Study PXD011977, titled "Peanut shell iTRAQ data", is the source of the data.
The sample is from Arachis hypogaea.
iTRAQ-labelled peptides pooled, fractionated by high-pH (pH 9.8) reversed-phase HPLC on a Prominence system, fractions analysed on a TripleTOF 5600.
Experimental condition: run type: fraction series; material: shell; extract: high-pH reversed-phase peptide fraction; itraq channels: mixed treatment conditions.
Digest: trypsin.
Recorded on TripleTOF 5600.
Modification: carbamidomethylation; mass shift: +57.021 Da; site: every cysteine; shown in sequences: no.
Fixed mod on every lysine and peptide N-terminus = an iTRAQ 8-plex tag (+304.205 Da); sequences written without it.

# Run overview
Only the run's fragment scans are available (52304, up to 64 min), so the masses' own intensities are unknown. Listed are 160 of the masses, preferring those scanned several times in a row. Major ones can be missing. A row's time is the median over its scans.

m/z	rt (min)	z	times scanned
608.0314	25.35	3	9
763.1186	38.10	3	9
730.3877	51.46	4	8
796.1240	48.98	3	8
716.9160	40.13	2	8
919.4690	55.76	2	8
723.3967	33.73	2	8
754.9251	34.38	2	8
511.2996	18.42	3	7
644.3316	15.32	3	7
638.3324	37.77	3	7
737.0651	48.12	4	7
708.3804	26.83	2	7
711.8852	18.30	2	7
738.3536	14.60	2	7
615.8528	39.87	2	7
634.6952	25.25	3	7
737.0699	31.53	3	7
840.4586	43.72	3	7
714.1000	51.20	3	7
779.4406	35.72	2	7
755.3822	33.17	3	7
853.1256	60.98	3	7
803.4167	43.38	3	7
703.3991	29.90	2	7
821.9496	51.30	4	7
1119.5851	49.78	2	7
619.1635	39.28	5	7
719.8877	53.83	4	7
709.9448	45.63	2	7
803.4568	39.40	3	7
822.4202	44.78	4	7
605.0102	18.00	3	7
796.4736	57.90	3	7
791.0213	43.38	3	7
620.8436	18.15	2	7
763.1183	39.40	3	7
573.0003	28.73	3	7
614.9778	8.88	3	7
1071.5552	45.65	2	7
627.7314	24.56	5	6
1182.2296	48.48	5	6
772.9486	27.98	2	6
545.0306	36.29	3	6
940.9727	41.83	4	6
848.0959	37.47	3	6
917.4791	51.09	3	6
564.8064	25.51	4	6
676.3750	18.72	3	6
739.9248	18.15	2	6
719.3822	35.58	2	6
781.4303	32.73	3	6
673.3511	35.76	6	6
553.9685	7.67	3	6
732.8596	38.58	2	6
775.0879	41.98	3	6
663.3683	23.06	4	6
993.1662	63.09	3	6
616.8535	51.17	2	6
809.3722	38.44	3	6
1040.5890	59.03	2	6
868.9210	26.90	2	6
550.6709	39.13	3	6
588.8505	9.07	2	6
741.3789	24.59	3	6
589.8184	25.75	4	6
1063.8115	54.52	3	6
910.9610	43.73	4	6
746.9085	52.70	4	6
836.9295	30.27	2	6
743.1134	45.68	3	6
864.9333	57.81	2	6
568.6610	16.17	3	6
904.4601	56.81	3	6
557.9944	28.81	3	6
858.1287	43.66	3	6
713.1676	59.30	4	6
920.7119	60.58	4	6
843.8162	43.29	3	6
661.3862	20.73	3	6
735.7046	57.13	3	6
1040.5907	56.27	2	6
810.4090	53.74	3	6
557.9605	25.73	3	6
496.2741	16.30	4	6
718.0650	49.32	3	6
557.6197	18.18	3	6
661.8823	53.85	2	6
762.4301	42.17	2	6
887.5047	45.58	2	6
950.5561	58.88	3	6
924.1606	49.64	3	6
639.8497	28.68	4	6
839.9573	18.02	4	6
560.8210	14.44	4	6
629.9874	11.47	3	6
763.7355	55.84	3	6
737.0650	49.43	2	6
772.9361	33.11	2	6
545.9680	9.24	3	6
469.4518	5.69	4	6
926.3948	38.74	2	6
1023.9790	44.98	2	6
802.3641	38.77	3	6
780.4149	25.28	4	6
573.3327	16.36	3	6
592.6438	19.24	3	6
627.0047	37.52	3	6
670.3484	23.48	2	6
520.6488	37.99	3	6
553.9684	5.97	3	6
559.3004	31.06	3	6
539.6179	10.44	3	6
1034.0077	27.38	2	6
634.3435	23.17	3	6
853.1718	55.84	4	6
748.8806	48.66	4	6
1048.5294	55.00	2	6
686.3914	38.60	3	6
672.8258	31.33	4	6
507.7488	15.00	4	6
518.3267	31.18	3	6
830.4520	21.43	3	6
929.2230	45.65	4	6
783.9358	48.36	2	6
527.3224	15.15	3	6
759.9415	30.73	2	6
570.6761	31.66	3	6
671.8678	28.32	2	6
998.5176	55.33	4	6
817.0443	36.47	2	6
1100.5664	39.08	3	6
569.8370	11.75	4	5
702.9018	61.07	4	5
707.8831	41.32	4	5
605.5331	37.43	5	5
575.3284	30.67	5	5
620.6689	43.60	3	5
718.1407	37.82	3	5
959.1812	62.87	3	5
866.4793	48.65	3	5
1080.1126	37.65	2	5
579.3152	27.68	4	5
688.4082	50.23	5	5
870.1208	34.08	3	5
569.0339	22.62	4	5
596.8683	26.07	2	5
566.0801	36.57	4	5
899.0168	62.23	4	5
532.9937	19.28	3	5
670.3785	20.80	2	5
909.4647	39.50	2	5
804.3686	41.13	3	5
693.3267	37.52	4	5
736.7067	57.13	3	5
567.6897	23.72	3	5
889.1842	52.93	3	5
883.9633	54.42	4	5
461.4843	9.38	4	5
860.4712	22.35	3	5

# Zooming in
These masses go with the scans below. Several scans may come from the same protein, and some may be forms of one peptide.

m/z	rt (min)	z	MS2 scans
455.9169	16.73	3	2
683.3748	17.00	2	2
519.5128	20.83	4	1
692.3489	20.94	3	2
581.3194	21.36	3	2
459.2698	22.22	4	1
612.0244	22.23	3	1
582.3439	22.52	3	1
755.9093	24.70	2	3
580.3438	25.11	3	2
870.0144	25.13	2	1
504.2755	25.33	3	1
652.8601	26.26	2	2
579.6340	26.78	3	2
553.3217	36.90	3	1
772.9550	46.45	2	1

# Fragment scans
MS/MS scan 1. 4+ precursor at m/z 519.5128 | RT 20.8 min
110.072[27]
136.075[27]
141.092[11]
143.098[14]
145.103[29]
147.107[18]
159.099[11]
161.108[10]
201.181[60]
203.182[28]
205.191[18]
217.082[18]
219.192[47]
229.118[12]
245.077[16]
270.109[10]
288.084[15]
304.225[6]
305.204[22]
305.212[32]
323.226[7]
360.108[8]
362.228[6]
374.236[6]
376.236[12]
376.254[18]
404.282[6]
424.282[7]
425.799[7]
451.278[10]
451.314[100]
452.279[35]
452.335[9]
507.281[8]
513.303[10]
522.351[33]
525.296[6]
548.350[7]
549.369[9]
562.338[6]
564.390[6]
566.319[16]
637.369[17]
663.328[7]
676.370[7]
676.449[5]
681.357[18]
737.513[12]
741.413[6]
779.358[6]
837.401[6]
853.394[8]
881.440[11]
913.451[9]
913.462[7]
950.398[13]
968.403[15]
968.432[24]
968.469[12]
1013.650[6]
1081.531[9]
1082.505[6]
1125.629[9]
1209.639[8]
Assigned peaks: y1 (451.314), y2 (522.351), y3 (637.369), y5 (881.440), b1 (452.279), b2 (566.319), b3 (681.357), b5 (853.394), b6 (968.432), b3-H2O (663.328), b4-NH3 (779.358), b6-H2O (950.398), a1 (424.282), cleaved tag (305.212)
Putative IDs:
1) FNDDGDLIDEDAK (near certain, 99%)

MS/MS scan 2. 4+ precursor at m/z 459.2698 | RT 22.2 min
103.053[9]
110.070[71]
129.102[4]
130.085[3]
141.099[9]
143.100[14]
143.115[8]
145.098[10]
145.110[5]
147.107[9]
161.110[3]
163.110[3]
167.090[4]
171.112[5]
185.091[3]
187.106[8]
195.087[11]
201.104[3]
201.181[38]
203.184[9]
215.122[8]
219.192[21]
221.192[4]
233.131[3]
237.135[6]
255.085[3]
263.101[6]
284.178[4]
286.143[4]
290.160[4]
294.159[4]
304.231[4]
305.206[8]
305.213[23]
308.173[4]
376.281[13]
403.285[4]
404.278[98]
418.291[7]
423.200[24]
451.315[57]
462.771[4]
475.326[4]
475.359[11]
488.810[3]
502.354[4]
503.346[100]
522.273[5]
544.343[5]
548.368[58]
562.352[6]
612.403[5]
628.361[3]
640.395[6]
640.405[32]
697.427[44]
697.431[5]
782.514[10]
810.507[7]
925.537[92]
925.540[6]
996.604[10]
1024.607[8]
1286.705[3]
Assigned peaks: y1 (451.315), y2 (548.368), b1 (404.278), b2 (503.346), b3 (640.405), b4 (697.431), b5 (810.507), b6 (925.540), b7 (1024.607), b9 (1286.705), a1 (376.281), a2 (475.359), a3 (612.403), a5 (782.514), a7 (996.604), internal-GI (171.112), internal-HG (195.087), internal-VH (237.135), internal-FD (263.101), internal-HGID (423.200), imm. H (110.070), cleaved tag (305.213)
Putative IDs:
1) VVHGIDVFDPK (near certain, 99%)

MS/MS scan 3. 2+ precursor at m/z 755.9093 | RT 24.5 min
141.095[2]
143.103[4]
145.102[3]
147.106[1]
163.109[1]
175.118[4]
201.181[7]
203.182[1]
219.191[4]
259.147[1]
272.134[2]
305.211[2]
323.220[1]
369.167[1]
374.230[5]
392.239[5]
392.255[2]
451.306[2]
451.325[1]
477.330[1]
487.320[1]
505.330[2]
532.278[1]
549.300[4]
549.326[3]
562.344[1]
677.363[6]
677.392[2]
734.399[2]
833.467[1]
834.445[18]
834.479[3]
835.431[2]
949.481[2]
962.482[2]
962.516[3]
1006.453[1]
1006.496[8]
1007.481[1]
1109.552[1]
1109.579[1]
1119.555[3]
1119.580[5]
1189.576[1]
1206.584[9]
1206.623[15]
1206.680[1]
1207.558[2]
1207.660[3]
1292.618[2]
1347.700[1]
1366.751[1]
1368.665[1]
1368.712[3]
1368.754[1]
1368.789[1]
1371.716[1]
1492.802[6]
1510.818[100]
Assigned peaks: y1 (175.118), y7 (834.445), y8 (949.481), y9 (1006.496), y10 (1119.580), b1 (392.239), b2 (505.330), b3 (562.344), b5 (734.399), b6 (833.467), b7 (962.516), b8 (1109.579), y2-NH3 (272.134), y4-NH3 (532.278), b2-H2O (487.320), a2 (477.330), precursor (1510.818), cleaved tag (305.211)
Putative IDs:
1) SIGN[+0.9840]GVQ[+0.9840]FLNR (near certain, 98%)

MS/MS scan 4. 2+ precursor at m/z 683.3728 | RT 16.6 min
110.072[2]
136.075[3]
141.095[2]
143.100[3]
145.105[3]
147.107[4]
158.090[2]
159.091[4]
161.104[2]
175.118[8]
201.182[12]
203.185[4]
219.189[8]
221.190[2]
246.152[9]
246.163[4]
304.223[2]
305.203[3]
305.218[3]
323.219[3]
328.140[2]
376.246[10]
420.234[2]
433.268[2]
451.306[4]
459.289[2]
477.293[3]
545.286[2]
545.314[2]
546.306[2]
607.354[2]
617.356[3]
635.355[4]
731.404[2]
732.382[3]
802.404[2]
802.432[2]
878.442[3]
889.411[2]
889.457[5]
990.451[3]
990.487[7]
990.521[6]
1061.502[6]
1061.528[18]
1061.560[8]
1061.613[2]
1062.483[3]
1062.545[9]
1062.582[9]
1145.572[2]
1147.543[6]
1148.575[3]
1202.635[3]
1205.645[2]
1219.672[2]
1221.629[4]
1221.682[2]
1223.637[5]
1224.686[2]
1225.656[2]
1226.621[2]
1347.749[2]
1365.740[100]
Assigned peaks: y1 (175.118), y2 (246.152), y5 (545.314), y7 (802.432), y8 (889.457), y9 (990.487), b1 (376.246), b2 (477.293), b4 (635.355), y1-NH3 (158.090), b2-H2O (459.289), b3-H2O (546.306), b4-H2O (617.356), imm. W (159.091)
Putative IDs:
1) ATSAWGLEAR (near certain, 99%)

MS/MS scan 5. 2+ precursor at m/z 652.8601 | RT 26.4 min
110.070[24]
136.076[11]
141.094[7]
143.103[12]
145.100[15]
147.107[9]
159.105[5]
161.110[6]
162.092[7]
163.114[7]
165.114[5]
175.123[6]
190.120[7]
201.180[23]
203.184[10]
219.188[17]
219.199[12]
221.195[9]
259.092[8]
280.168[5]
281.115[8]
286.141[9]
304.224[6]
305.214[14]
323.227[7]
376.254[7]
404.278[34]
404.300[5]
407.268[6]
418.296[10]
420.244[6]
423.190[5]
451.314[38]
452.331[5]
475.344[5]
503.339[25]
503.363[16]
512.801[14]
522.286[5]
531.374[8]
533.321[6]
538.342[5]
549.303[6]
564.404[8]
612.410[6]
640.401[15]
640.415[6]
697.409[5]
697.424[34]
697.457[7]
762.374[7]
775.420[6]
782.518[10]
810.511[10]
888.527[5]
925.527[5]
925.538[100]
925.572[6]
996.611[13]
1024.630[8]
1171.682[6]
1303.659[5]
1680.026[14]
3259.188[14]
Against scan 2, this peptide measures about 529.34 Da lighter. Shared peaks include scan 2's b1, b3, b4, b5, b6 and b7.
Assigned peaks: y2 (281.115), b1 (404.278), b3 (640.415), b4 (697.424), b5 (810.511), b6 (925.538), b7 (1024.630), b7 2+ (512.801), b8 (1171.682), a3 (612.410), a5 (782.518), a7 (996.611), internal-GID (286.141), imm. H (110.070), cleaved tag (305.214)
Putative IDs:
1) VVHGIDVFD (near certain, 99%)

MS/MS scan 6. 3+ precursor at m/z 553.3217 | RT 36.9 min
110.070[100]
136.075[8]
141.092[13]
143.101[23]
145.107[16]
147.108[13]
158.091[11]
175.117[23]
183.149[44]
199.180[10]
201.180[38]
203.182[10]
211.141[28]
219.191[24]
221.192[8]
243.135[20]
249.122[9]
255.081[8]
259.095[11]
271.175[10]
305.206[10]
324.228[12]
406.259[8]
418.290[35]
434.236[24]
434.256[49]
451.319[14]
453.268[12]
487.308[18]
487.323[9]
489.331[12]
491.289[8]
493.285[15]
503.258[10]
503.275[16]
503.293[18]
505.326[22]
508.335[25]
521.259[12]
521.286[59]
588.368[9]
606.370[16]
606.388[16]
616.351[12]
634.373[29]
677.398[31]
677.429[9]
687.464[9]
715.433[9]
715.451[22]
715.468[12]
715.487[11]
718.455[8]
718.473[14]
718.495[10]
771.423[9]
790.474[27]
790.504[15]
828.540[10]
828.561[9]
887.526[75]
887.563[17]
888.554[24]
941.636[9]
Assigned peaks: y1 (175.117), y5 (677.398), y6 (790.474), y7 (887.526), b1 (434.256), b2 (521.286), b3 (634.373), b4 (771.423), b6 2+ (491.289), y1-NH3 (158.091), y2-NH3 (271.175), b2-H2O (503.275), b3-H2O (616.351), a1 (406.259), a2 (493.285), a3 (606.370), internal-PL-CO (183.149), internal-PL (211.141), internal-LE (243.135), internal-PLL (324.228), internal-PLLE (453.268), imm. H (110.070)
Putative IDs:
1) ESLHPLLEFLR (near certain, 99%)

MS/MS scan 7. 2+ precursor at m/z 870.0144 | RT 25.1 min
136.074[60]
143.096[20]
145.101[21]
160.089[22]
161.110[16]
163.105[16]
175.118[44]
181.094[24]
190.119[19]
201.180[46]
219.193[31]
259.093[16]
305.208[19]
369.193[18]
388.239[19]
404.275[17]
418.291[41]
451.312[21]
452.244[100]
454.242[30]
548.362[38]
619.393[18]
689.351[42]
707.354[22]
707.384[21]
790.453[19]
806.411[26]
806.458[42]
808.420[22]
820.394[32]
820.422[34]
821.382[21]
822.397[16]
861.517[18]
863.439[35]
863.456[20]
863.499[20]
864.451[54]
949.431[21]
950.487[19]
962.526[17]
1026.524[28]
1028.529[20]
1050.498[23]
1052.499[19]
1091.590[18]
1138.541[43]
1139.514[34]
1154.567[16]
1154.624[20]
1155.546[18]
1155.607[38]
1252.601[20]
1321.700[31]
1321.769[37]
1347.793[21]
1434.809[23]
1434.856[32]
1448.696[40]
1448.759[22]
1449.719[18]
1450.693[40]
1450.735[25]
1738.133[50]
Assigned peaks: y1 (175.118), b1 (418.291), b10-NH3 (1434.809), precursor-NH3 2+ (861.517)
Putative IDs:
1) IQNLNSLQHVLR (toss-up, 60%)

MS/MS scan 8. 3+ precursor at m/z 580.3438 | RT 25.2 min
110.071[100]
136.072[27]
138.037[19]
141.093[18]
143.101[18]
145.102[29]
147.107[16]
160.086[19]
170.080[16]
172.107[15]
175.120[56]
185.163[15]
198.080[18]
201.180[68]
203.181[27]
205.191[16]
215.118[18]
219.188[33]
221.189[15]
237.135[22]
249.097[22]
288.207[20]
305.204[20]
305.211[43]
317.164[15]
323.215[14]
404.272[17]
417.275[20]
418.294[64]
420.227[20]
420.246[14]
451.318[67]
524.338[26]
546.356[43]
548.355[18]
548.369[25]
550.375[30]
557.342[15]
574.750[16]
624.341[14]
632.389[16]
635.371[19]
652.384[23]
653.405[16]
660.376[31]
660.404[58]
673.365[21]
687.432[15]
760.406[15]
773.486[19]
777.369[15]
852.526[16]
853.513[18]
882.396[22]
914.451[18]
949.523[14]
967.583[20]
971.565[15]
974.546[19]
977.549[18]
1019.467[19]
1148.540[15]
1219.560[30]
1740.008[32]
Assigned peaks: y1 (175.120), y2 (288.207), y4 (524.338), y5 (652.384), b1 (418.294), b2 (546.356), b3 (660.404), b4 (773.486), b6 (974.546), y5-NH3 (635.371), y8-NH3 (949.523), imm. H (110.071)
Putative IDs:
1) IQNLNSLQHVLR (near certain, 99%)

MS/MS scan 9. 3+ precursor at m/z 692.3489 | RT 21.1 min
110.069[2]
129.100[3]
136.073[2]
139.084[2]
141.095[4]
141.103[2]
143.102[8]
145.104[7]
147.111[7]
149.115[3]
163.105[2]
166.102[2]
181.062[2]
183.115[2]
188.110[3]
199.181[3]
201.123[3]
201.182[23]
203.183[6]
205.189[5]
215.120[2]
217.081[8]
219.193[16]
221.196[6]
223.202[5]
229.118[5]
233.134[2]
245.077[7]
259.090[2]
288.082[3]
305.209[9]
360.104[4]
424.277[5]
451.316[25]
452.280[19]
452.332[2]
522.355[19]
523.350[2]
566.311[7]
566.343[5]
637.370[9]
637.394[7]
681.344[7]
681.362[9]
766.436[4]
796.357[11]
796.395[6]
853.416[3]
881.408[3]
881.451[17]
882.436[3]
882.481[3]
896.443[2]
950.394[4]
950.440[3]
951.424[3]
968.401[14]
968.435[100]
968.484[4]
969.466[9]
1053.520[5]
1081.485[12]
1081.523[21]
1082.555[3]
The same neutral mass as scan 1, at another charge and at about the same time. Recurring here: that scan's b1, b3, b6, y1, y2 and y5.
Assigned peaks: y1 (451.316), y2 (522.355), y3 (637.394), y4 (766.436), y5 (881.451), b1 (452.280), b3 (681.344), b5 (853.416), b6 (968.435), b7 (1081.523), a7 (1053.520), internal-DL-CO (201.123), internal-DE-CO (217.081), internal-DL (229.118), internal-DE (245.077), internal-DDG (288.082), internal-DED (360.104)
Putative IDs:
1) FNDDGDLIDEDAK (near certain, 99%)

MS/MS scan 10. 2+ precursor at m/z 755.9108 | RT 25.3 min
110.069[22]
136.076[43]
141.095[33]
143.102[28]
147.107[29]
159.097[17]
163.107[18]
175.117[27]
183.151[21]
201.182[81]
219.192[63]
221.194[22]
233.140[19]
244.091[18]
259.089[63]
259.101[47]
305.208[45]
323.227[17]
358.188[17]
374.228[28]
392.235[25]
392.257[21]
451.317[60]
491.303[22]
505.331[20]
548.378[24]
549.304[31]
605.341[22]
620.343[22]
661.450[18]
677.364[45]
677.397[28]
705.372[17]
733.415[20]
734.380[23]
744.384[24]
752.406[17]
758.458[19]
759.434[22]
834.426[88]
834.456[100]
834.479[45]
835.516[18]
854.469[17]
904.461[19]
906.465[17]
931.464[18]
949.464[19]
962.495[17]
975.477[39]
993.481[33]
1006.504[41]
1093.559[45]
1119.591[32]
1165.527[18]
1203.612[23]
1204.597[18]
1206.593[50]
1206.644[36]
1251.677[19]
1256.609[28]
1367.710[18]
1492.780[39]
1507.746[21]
Same precursor as scan 3. Shared peaks include scan 3's b1, b2, b7, y1, y7, y8, y9 and y10.
Assigned peaks: y1 (175.117), y4 (549.304), y7 (834.456), y8 (949.464), y9 (1006.504), y10 (1119.591), b1 (392.235), b2 (505.331), b4 (677.364), b5 (734.380), b7 (962.495), cleaved tag (305.208)
Putative IDs:
1) SIGN[+0.9840]GVQ[+0.9840]FLNR (near certain, 98%)

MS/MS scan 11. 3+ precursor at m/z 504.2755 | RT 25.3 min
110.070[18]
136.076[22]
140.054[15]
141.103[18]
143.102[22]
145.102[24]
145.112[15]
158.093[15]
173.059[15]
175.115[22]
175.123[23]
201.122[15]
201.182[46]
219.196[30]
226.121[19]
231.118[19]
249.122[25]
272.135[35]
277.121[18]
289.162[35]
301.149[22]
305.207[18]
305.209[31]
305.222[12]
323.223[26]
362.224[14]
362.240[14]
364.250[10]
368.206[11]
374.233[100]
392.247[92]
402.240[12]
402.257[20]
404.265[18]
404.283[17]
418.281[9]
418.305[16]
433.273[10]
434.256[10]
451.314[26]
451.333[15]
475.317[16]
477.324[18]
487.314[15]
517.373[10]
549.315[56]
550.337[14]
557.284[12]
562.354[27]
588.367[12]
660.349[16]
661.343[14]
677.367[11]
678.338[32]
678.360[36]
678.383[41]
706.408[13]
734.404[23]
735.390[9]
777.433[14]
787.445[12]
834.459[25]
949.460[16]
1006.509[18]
Same neutral mass as scan 3, in a different charge state. Recurring here: scan 3's b1, b3, b5, y1, y7, y8 and y9.
Assigned peaks: y1 (175.123), y2 (289.162), y3 (402.240), y4 (549.315), y5 (678.360), y6 (777.433), y7 (834.459), y8 (949.460), y9 (1006.509), b1 (392.247), b3 (562.354), b4 (677.367), b5 (734.404), y1-NH3 (158.093), y2-NH3 (272.135), y5-NH3 (661.343), b2-H2O (487.314), b4-NH3 (660.349), a1 (364.250), a2 (477.324), a5 (706.408)
Putative IDs:
1) SIGN[+0.9840]GVQ[+0.9840]FLNR (near certain, 98%)

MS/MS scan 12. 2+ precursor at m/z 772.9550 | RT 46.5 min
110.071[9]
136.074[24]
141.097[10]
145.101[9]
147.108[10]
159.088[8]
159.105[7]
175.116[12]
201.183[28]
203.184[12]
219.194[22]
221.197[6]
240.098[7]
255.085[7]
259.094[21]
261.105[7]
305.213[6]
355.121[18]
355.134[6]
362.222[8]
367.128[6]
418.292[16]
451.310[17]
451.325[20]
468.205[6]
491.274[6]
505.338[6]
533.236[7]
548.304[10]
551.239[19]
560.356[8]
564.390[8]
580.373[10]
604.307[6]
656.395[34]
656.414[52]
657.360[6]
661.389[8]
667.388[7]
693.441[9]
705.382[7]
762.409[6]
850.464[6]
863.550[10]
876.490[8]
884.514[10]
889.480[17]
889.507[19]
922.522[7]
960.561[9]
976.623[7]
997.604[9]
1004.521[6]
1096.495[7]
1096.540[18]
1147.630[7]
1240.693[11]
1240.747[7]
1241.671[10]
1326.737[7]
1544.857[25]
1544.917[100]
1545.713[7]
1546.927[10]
Assigned peaks: y1 (175.116), y6 (656.414), y8 (884.514), y9 (997.604), b2 (548.304), b3 (661.389), b5 (889.507), imm. W (159.088), cleaved tag (305.213)
Putative IDs:
1) GWLLDPISLAR (very likely, 90%)

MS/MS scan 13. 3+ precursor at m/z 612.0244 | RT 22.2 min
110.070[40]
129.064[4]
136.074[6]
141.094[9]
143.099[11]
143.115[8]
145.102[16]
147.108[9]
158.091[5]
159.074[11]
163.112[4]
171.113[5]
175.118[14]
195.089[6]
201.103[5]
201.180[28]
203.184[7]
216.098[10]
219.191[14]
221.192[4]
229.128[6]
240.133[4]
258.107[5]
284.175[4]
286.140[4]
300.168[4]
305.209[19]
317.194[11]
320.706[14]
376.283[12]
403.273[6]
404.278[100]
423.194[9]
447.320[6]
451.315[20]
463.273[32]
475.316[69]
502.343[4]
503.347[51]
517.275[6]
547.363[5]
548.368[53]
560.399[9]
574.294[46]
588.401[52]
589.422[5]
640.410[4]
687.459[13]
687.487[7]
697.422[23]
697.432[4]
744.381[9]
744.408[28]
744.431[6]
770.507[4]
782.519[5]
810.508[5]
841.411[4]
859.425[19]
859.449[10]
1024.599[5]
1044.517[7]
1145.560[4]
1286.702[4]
The same neutral mass as scan 2, at another charge and at about the same time. Recurring here: scan 2's b2, b3, b4, b5, b7, b9, y1 and y2.
Assigned peaks: y1 (451.315), y2 (548.368), b1 (404.278), b2 (503.347), b3 (640.410), b3 2+ (320.706), b4 (697.432), b5 (810.508), b6 2+ (463.273), b7 (1024.599), b9 (1286.702), a1 (376.283), a5 (782.519), internal-GID (286.140), internal-HGID (423.194), imm. H (110.070), cleaved tag (305.209)
Putative IDs:
1) VVHGIDVFDPK (near certain, 99%)

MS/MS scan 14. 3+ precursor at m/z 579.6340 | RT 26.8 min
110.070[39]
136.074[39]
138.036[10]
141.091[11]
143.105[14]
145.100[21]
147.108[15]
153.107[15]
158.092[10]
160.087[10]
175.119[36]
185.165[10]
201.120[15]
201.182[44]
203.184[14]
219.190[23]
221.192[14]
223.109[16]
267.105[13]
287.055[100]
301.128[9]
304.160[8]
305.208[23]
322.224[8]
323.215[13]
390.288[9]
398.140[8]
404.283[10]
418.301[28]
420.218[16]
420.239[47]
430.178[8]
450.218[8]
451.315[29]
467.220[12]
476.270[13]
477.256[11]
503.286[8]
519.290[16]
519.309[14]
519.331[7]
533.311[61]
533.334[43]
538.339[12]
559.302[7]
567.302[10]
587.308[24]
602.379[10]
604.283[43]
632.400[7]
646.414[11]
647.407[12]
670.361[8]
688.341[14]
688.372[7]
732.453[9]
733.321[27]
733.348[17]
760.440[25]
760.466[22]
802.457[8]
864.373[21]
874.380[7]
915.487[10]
Assigned peaks: y1 (175.119), y2 (304.160), y3 (467.220), y4 (604.283), y5 (733.321), y6 (864.373), b1 (418.301), b2 (533.334), b3 (646.414), b4 (760.440), y1-NH3 (158.092), a4 (732.453), imm. H (110.070), imm. Y (136.074)
Putative IDs:
1) LDLNLMEHYER (near certain, 99%)

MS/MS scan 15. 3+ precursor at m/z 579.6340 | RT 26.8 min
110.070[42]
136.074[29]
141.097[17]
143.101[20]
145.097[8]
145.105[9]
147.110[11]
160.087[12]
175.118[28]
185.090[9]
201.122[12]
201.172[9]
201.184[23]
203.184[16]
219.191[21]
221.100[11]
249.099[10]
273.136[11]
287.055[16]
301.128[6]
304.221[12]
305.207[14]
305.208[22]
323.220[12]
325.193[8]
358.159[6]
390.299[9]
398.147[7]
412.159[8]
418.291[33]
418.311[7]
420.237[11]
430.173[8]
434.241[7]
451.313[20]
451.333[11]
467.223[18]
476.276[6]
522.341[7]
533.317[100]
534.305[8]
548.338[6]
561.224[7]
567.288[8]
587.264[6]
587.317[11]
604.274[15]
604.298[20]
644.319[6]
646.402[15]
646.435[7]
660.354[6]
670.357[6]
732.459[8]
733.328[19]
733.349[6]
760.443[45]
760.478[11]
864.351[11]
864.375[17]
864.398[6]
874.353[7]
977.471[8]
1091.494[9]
Same precursor as scan 14 and at about the same time. Shared peaks include that scan's b1, b3, b4, y1, y3, y4, y5 and y6.
Assigned peaks: y1 (175.118), y3 (467.223), y4 (604.274), y5 (733.328), y6 (864.375), y8 (1091.494), b1 (418.291), b2 (533.317), b3 (646.402), b4 (760.443), y4-NH3 (587.264), y5-H2O 2+ (358.159), a1 (390.299), internal-HY (301.128), internal-MEH (398.147), imm. H (110.070), imm. Y (136.074), cleaved tag (305.208)
Putative IDs:
1) LDLNLMEHYER (near certain, 99%)

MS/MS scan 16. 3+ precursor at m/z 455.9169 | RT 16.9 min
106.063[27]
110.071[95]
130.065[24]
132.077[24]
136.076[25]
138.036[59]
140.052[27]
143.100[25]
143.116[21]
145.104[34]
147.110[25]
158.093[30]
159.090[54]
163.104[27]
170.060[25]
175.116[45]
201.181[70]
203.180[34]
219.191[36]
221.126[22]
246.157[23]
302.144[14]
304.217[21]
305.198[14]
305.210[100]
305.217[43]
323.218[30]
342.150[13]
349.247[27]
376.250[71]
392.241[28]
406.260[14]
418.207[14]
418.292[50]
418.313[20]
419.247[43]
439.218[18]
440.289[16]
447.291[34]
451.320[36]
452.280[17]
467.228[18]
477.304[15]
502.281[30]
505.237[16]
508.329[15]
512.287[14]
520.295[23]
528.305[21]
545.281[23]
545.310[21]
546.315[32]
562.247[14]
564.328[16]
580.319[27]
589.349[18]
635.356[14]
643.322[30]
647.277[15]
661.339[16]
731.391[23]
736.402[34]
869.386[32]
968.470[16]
The same neutral mass as scan 4, at another charge and at about the same time. The peaks in common include scan 4's b1, b2, b4, y1, y2 and y5.
Assigned peaks: y1 (175.116), y2 (246.157), y5 (545.310), y6 (731.391), b1 (376.250), b2 (477.304), b3 (564.328), b4 (635.356), y1-NH3 (158.093), b3-H2O (546.315), imm. W (159.090)
Putative IDs:
1) ATSAWGLEAR (near certain, 99%)

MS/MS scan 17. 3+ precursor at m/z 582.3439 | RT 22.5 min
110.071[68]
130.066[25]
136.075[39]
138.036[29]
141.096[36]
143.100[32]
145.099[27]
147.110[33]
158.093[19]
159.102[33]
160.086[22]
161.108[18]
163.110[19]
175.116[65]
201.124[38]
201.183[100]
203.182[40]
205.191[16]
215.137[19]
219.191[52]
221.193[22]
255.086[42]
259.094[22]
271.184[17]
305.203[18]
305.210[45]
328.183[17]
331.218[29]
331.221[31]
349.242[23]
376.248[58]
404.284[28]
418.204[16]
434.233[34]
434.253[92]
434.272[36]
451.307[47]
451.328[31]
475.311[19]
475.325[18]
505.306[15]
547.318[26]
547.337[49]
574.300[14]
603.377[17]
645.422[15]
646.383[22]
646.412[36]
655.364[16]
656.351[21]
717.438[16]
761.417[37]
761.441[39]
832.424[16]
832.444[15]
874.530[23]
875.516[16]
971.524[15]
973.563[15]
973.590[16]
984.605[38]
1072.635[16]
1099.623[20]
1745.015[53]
Assigned peaks: y1 (175.116), y2 (331.221), y5 (574.300), y9 (984.605), y10 (1099.623), b1 (434.253), b2 (547.337), b3 (646.412), b4 (761.441), b5 (874.530), b6 (973.590), b7 (1072.635), y1-NH3 (158.093), y6-H2O (655.364), y6-NH3 (656.351), y6-H2O 2+ (328.183), precursor (1745.015)
Putative IDs:
1) ELVN[+0.9840]LVVVAGDRR (near certain, 99%)

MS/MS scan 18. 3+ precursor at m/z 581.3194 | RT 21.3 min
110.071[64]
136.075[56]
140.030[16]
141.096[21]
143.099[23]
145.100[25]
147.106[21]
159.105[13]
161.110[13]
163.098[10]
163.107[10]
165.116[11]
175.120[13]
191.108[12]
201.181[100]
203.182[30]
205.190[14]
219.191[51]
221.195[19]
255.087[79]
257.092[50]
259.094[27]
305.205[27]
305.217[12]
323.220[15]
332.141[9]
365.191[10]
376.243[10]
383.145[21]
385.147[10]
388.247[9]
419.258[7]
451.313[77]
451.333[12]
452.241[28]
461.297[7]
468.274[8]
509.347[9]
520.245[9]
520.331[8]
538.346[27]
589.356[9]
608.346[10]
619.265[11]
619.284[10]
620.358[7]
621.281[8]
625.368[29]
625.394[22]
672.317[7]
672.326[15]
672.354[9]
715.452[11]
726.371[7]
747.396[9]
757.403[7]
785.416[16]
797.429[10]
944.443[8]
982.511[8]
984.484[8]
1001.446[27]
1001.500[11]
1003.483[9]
Assigned peaks: y1 (451.313), b1 (452.241), b3 (672.326), b4 (785.416), imm. Y (136.075)
Putative IDs:
1) M[+15.9949]YGLIETYK (very likely, 85%)

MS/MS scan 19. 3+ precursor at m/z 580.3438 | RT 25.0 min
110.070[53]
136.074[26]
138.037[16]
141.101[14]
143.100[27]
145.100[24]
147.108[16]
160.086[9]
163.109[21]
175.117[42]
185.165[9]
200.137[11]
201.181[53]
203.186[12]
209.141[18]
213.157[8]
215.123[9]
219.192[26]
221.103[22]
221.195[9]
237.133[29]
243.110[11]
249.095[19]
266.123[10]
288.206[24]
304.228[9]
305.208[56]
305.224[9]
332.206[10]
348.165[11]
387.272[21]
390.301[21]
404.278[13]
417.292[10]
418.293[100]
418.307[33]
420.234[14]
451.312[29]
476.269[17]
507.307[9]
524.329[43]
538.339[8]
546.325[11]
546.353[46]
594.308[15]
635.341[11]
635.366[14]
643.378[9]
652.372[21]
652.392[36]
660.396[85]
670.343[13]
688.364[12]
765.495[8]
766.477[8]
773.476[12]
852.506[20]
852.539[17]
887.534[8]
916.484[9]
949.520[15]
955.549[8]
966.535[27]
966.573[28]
The same precursor as scan 8 and at about the same time. Shared peaks include scan 8's b1, b2, b3, b4, y1, y2, y4 and y5.
Assigned peaks: y1 (175.117), y2 (288.206), y3 (387.272), y4 (524.329), y5 (652.392), y7 (852.506), y8 (966.535), b1 (418.293), b2 (546.353), b3 (660.396), b4 (773.476), b5 (887.534), y4-NH3 (507.307), y5-NH3 (635.366), y8-NH3 (949.520), y11-H2O 2+ (652.372), b3-NH3 (643.378), a1 (390.301), internal-VL-CO (185.165), internal-HV-CO (209.141), internal-VL (213.157), internal-HV (237.133), internal-QN (243.110), internal-QH (266.123), imm. H (110.070)
Putative IDs:
1) IQNLNSLQHVLR (near certain, 99%)

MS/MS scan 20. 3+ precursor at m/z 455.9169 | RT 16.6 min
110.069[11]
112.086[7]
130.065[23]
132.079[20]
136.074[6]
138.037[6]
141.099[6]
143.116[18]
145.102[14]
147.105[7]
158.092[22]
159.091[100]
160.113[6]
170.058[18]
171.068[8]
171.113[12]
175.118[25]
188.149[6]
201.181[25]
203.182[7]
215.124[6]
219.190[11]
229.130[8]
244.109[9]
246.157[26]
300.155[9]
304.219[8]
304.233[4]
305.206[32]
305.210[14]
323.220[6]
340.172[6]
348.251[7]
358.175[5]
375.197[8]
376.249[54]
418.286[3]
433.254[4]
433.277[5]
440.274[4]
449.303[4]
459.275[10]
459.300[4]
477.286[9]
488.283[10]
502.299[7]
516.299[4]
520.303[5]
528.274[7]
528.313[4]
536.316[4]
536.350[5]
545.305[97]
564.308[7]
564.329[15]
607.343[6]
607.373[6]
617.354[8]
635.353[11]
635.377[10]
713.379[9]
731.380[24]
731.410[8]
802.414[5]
The same precursor as scan 16 and at about the same time. The peaks in common include that scan's b1, b3, y1, y2, y5 and y6.
Assigned peaks: y1 (175.118), y2 (246.157), y3 (375.197), y4 (488.283), y5 (545.305), y6 (731.380), y7 (802.414), b1 (376.249), b3 (564.329), b4 (635.377), y1-NH3 (158.092), y2-NH3 (229.130), y3-NH3 (358.175), y5-NH3 (528.274), y6-H2O (713.379), b4-H2O (617.354), a1 (348.251), a2 (449.303), a4 (607.373), internal-GL-CO (143.116), internal-GL (171.113), internal-WG (244.109), internal-GLE (300.155), imm. R-NH3 (112.086), imm. W (159.091), cleaved tag (305.210)
Putative IDs:
1) ATSAWGLEAR (near certain, 99%)

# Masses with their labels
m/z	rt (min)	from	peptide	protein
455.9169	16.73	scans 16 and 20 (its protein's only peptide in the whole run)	ATSAWGLEAR	Asparagine synthetase [glutamine-hydrolyzing] (A0A445AMV9) (rests on one peptide)
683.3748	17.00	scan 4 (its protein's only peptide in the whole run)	ATSAWGLEAR	Asparagine synthetase [glutamine-hydrolyzing] (A0A445AMV9) (rests on one peptide)
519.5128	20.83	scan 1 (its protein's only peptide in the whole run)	FNDDGDLIDEDAK	NAD(P)H dehydrogenase (quinone) (A0A445CZQ9) (rests on one peptide)
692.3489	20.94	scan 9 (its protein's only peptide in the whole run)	FNDDGDLIDEDAK	NAD(P)H dehydrogenase (quinone) (A0A445CZQ9) (rests on one peptide)
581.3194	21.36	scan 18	M[+15.9949]YGLIETYK	Sucrose synthase (A0A445EPP4)
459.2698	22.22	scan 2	VVHGIDVFDPK	Sucrose synthase (A0A445EPP4)
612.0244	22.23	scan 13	VVHGIDVFDPK	Sucrose synthase (A0A445EPP4)
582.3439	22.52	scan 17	ELVN[+0.9840]LVVVAGDRR	Sucrose synthase (A0A445EPP4)
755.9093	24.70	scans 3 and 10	SIGN[+0.9840]GVQ[+0.9840]FLNR	Sucrose synthase (A0A445EPP4)
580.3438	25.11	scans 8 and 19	IQNLNSLQHVLR	a variant or close relative of Sucrose synthase (A0A445EPP4)
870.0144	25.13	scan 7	IQNLNSLQHVLR (uncertain)	a variant or close relative of Sucrose synthase (A0A445EPP4), if the peptide is right
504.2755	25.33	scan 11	SIGN[+0.9840]GVQ[+0.9840]FLNR	Sucrose synthase (A0A445EPP4)
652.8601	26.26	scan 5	VVHGIDVFD	Sucrose synthase (A0A445EPP4)
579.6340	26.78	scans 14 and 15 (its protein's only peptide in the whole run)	LDLNLMEHYER	a variant or close relative of Methyltransferase (A0A445BI49) (rests on one peptide)
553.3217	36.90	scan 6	ESLHPLLEFLR	Sucrose synthase (A0A445EPP4)
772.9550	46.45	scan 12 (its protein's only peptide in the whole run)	GWLLDPISLAR	Uncharacterized protein (A0A445CJG8) (rests on one peptide)

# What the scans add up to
- Scans 2, 3, 5, 6, 8, 10, 11, 13, 17, 18 and 19: 7 peptides of Sucrose synthase (Ahy_A01g001757, A0A445EPP4) or of its close relatives. Scan 7 may belong here too.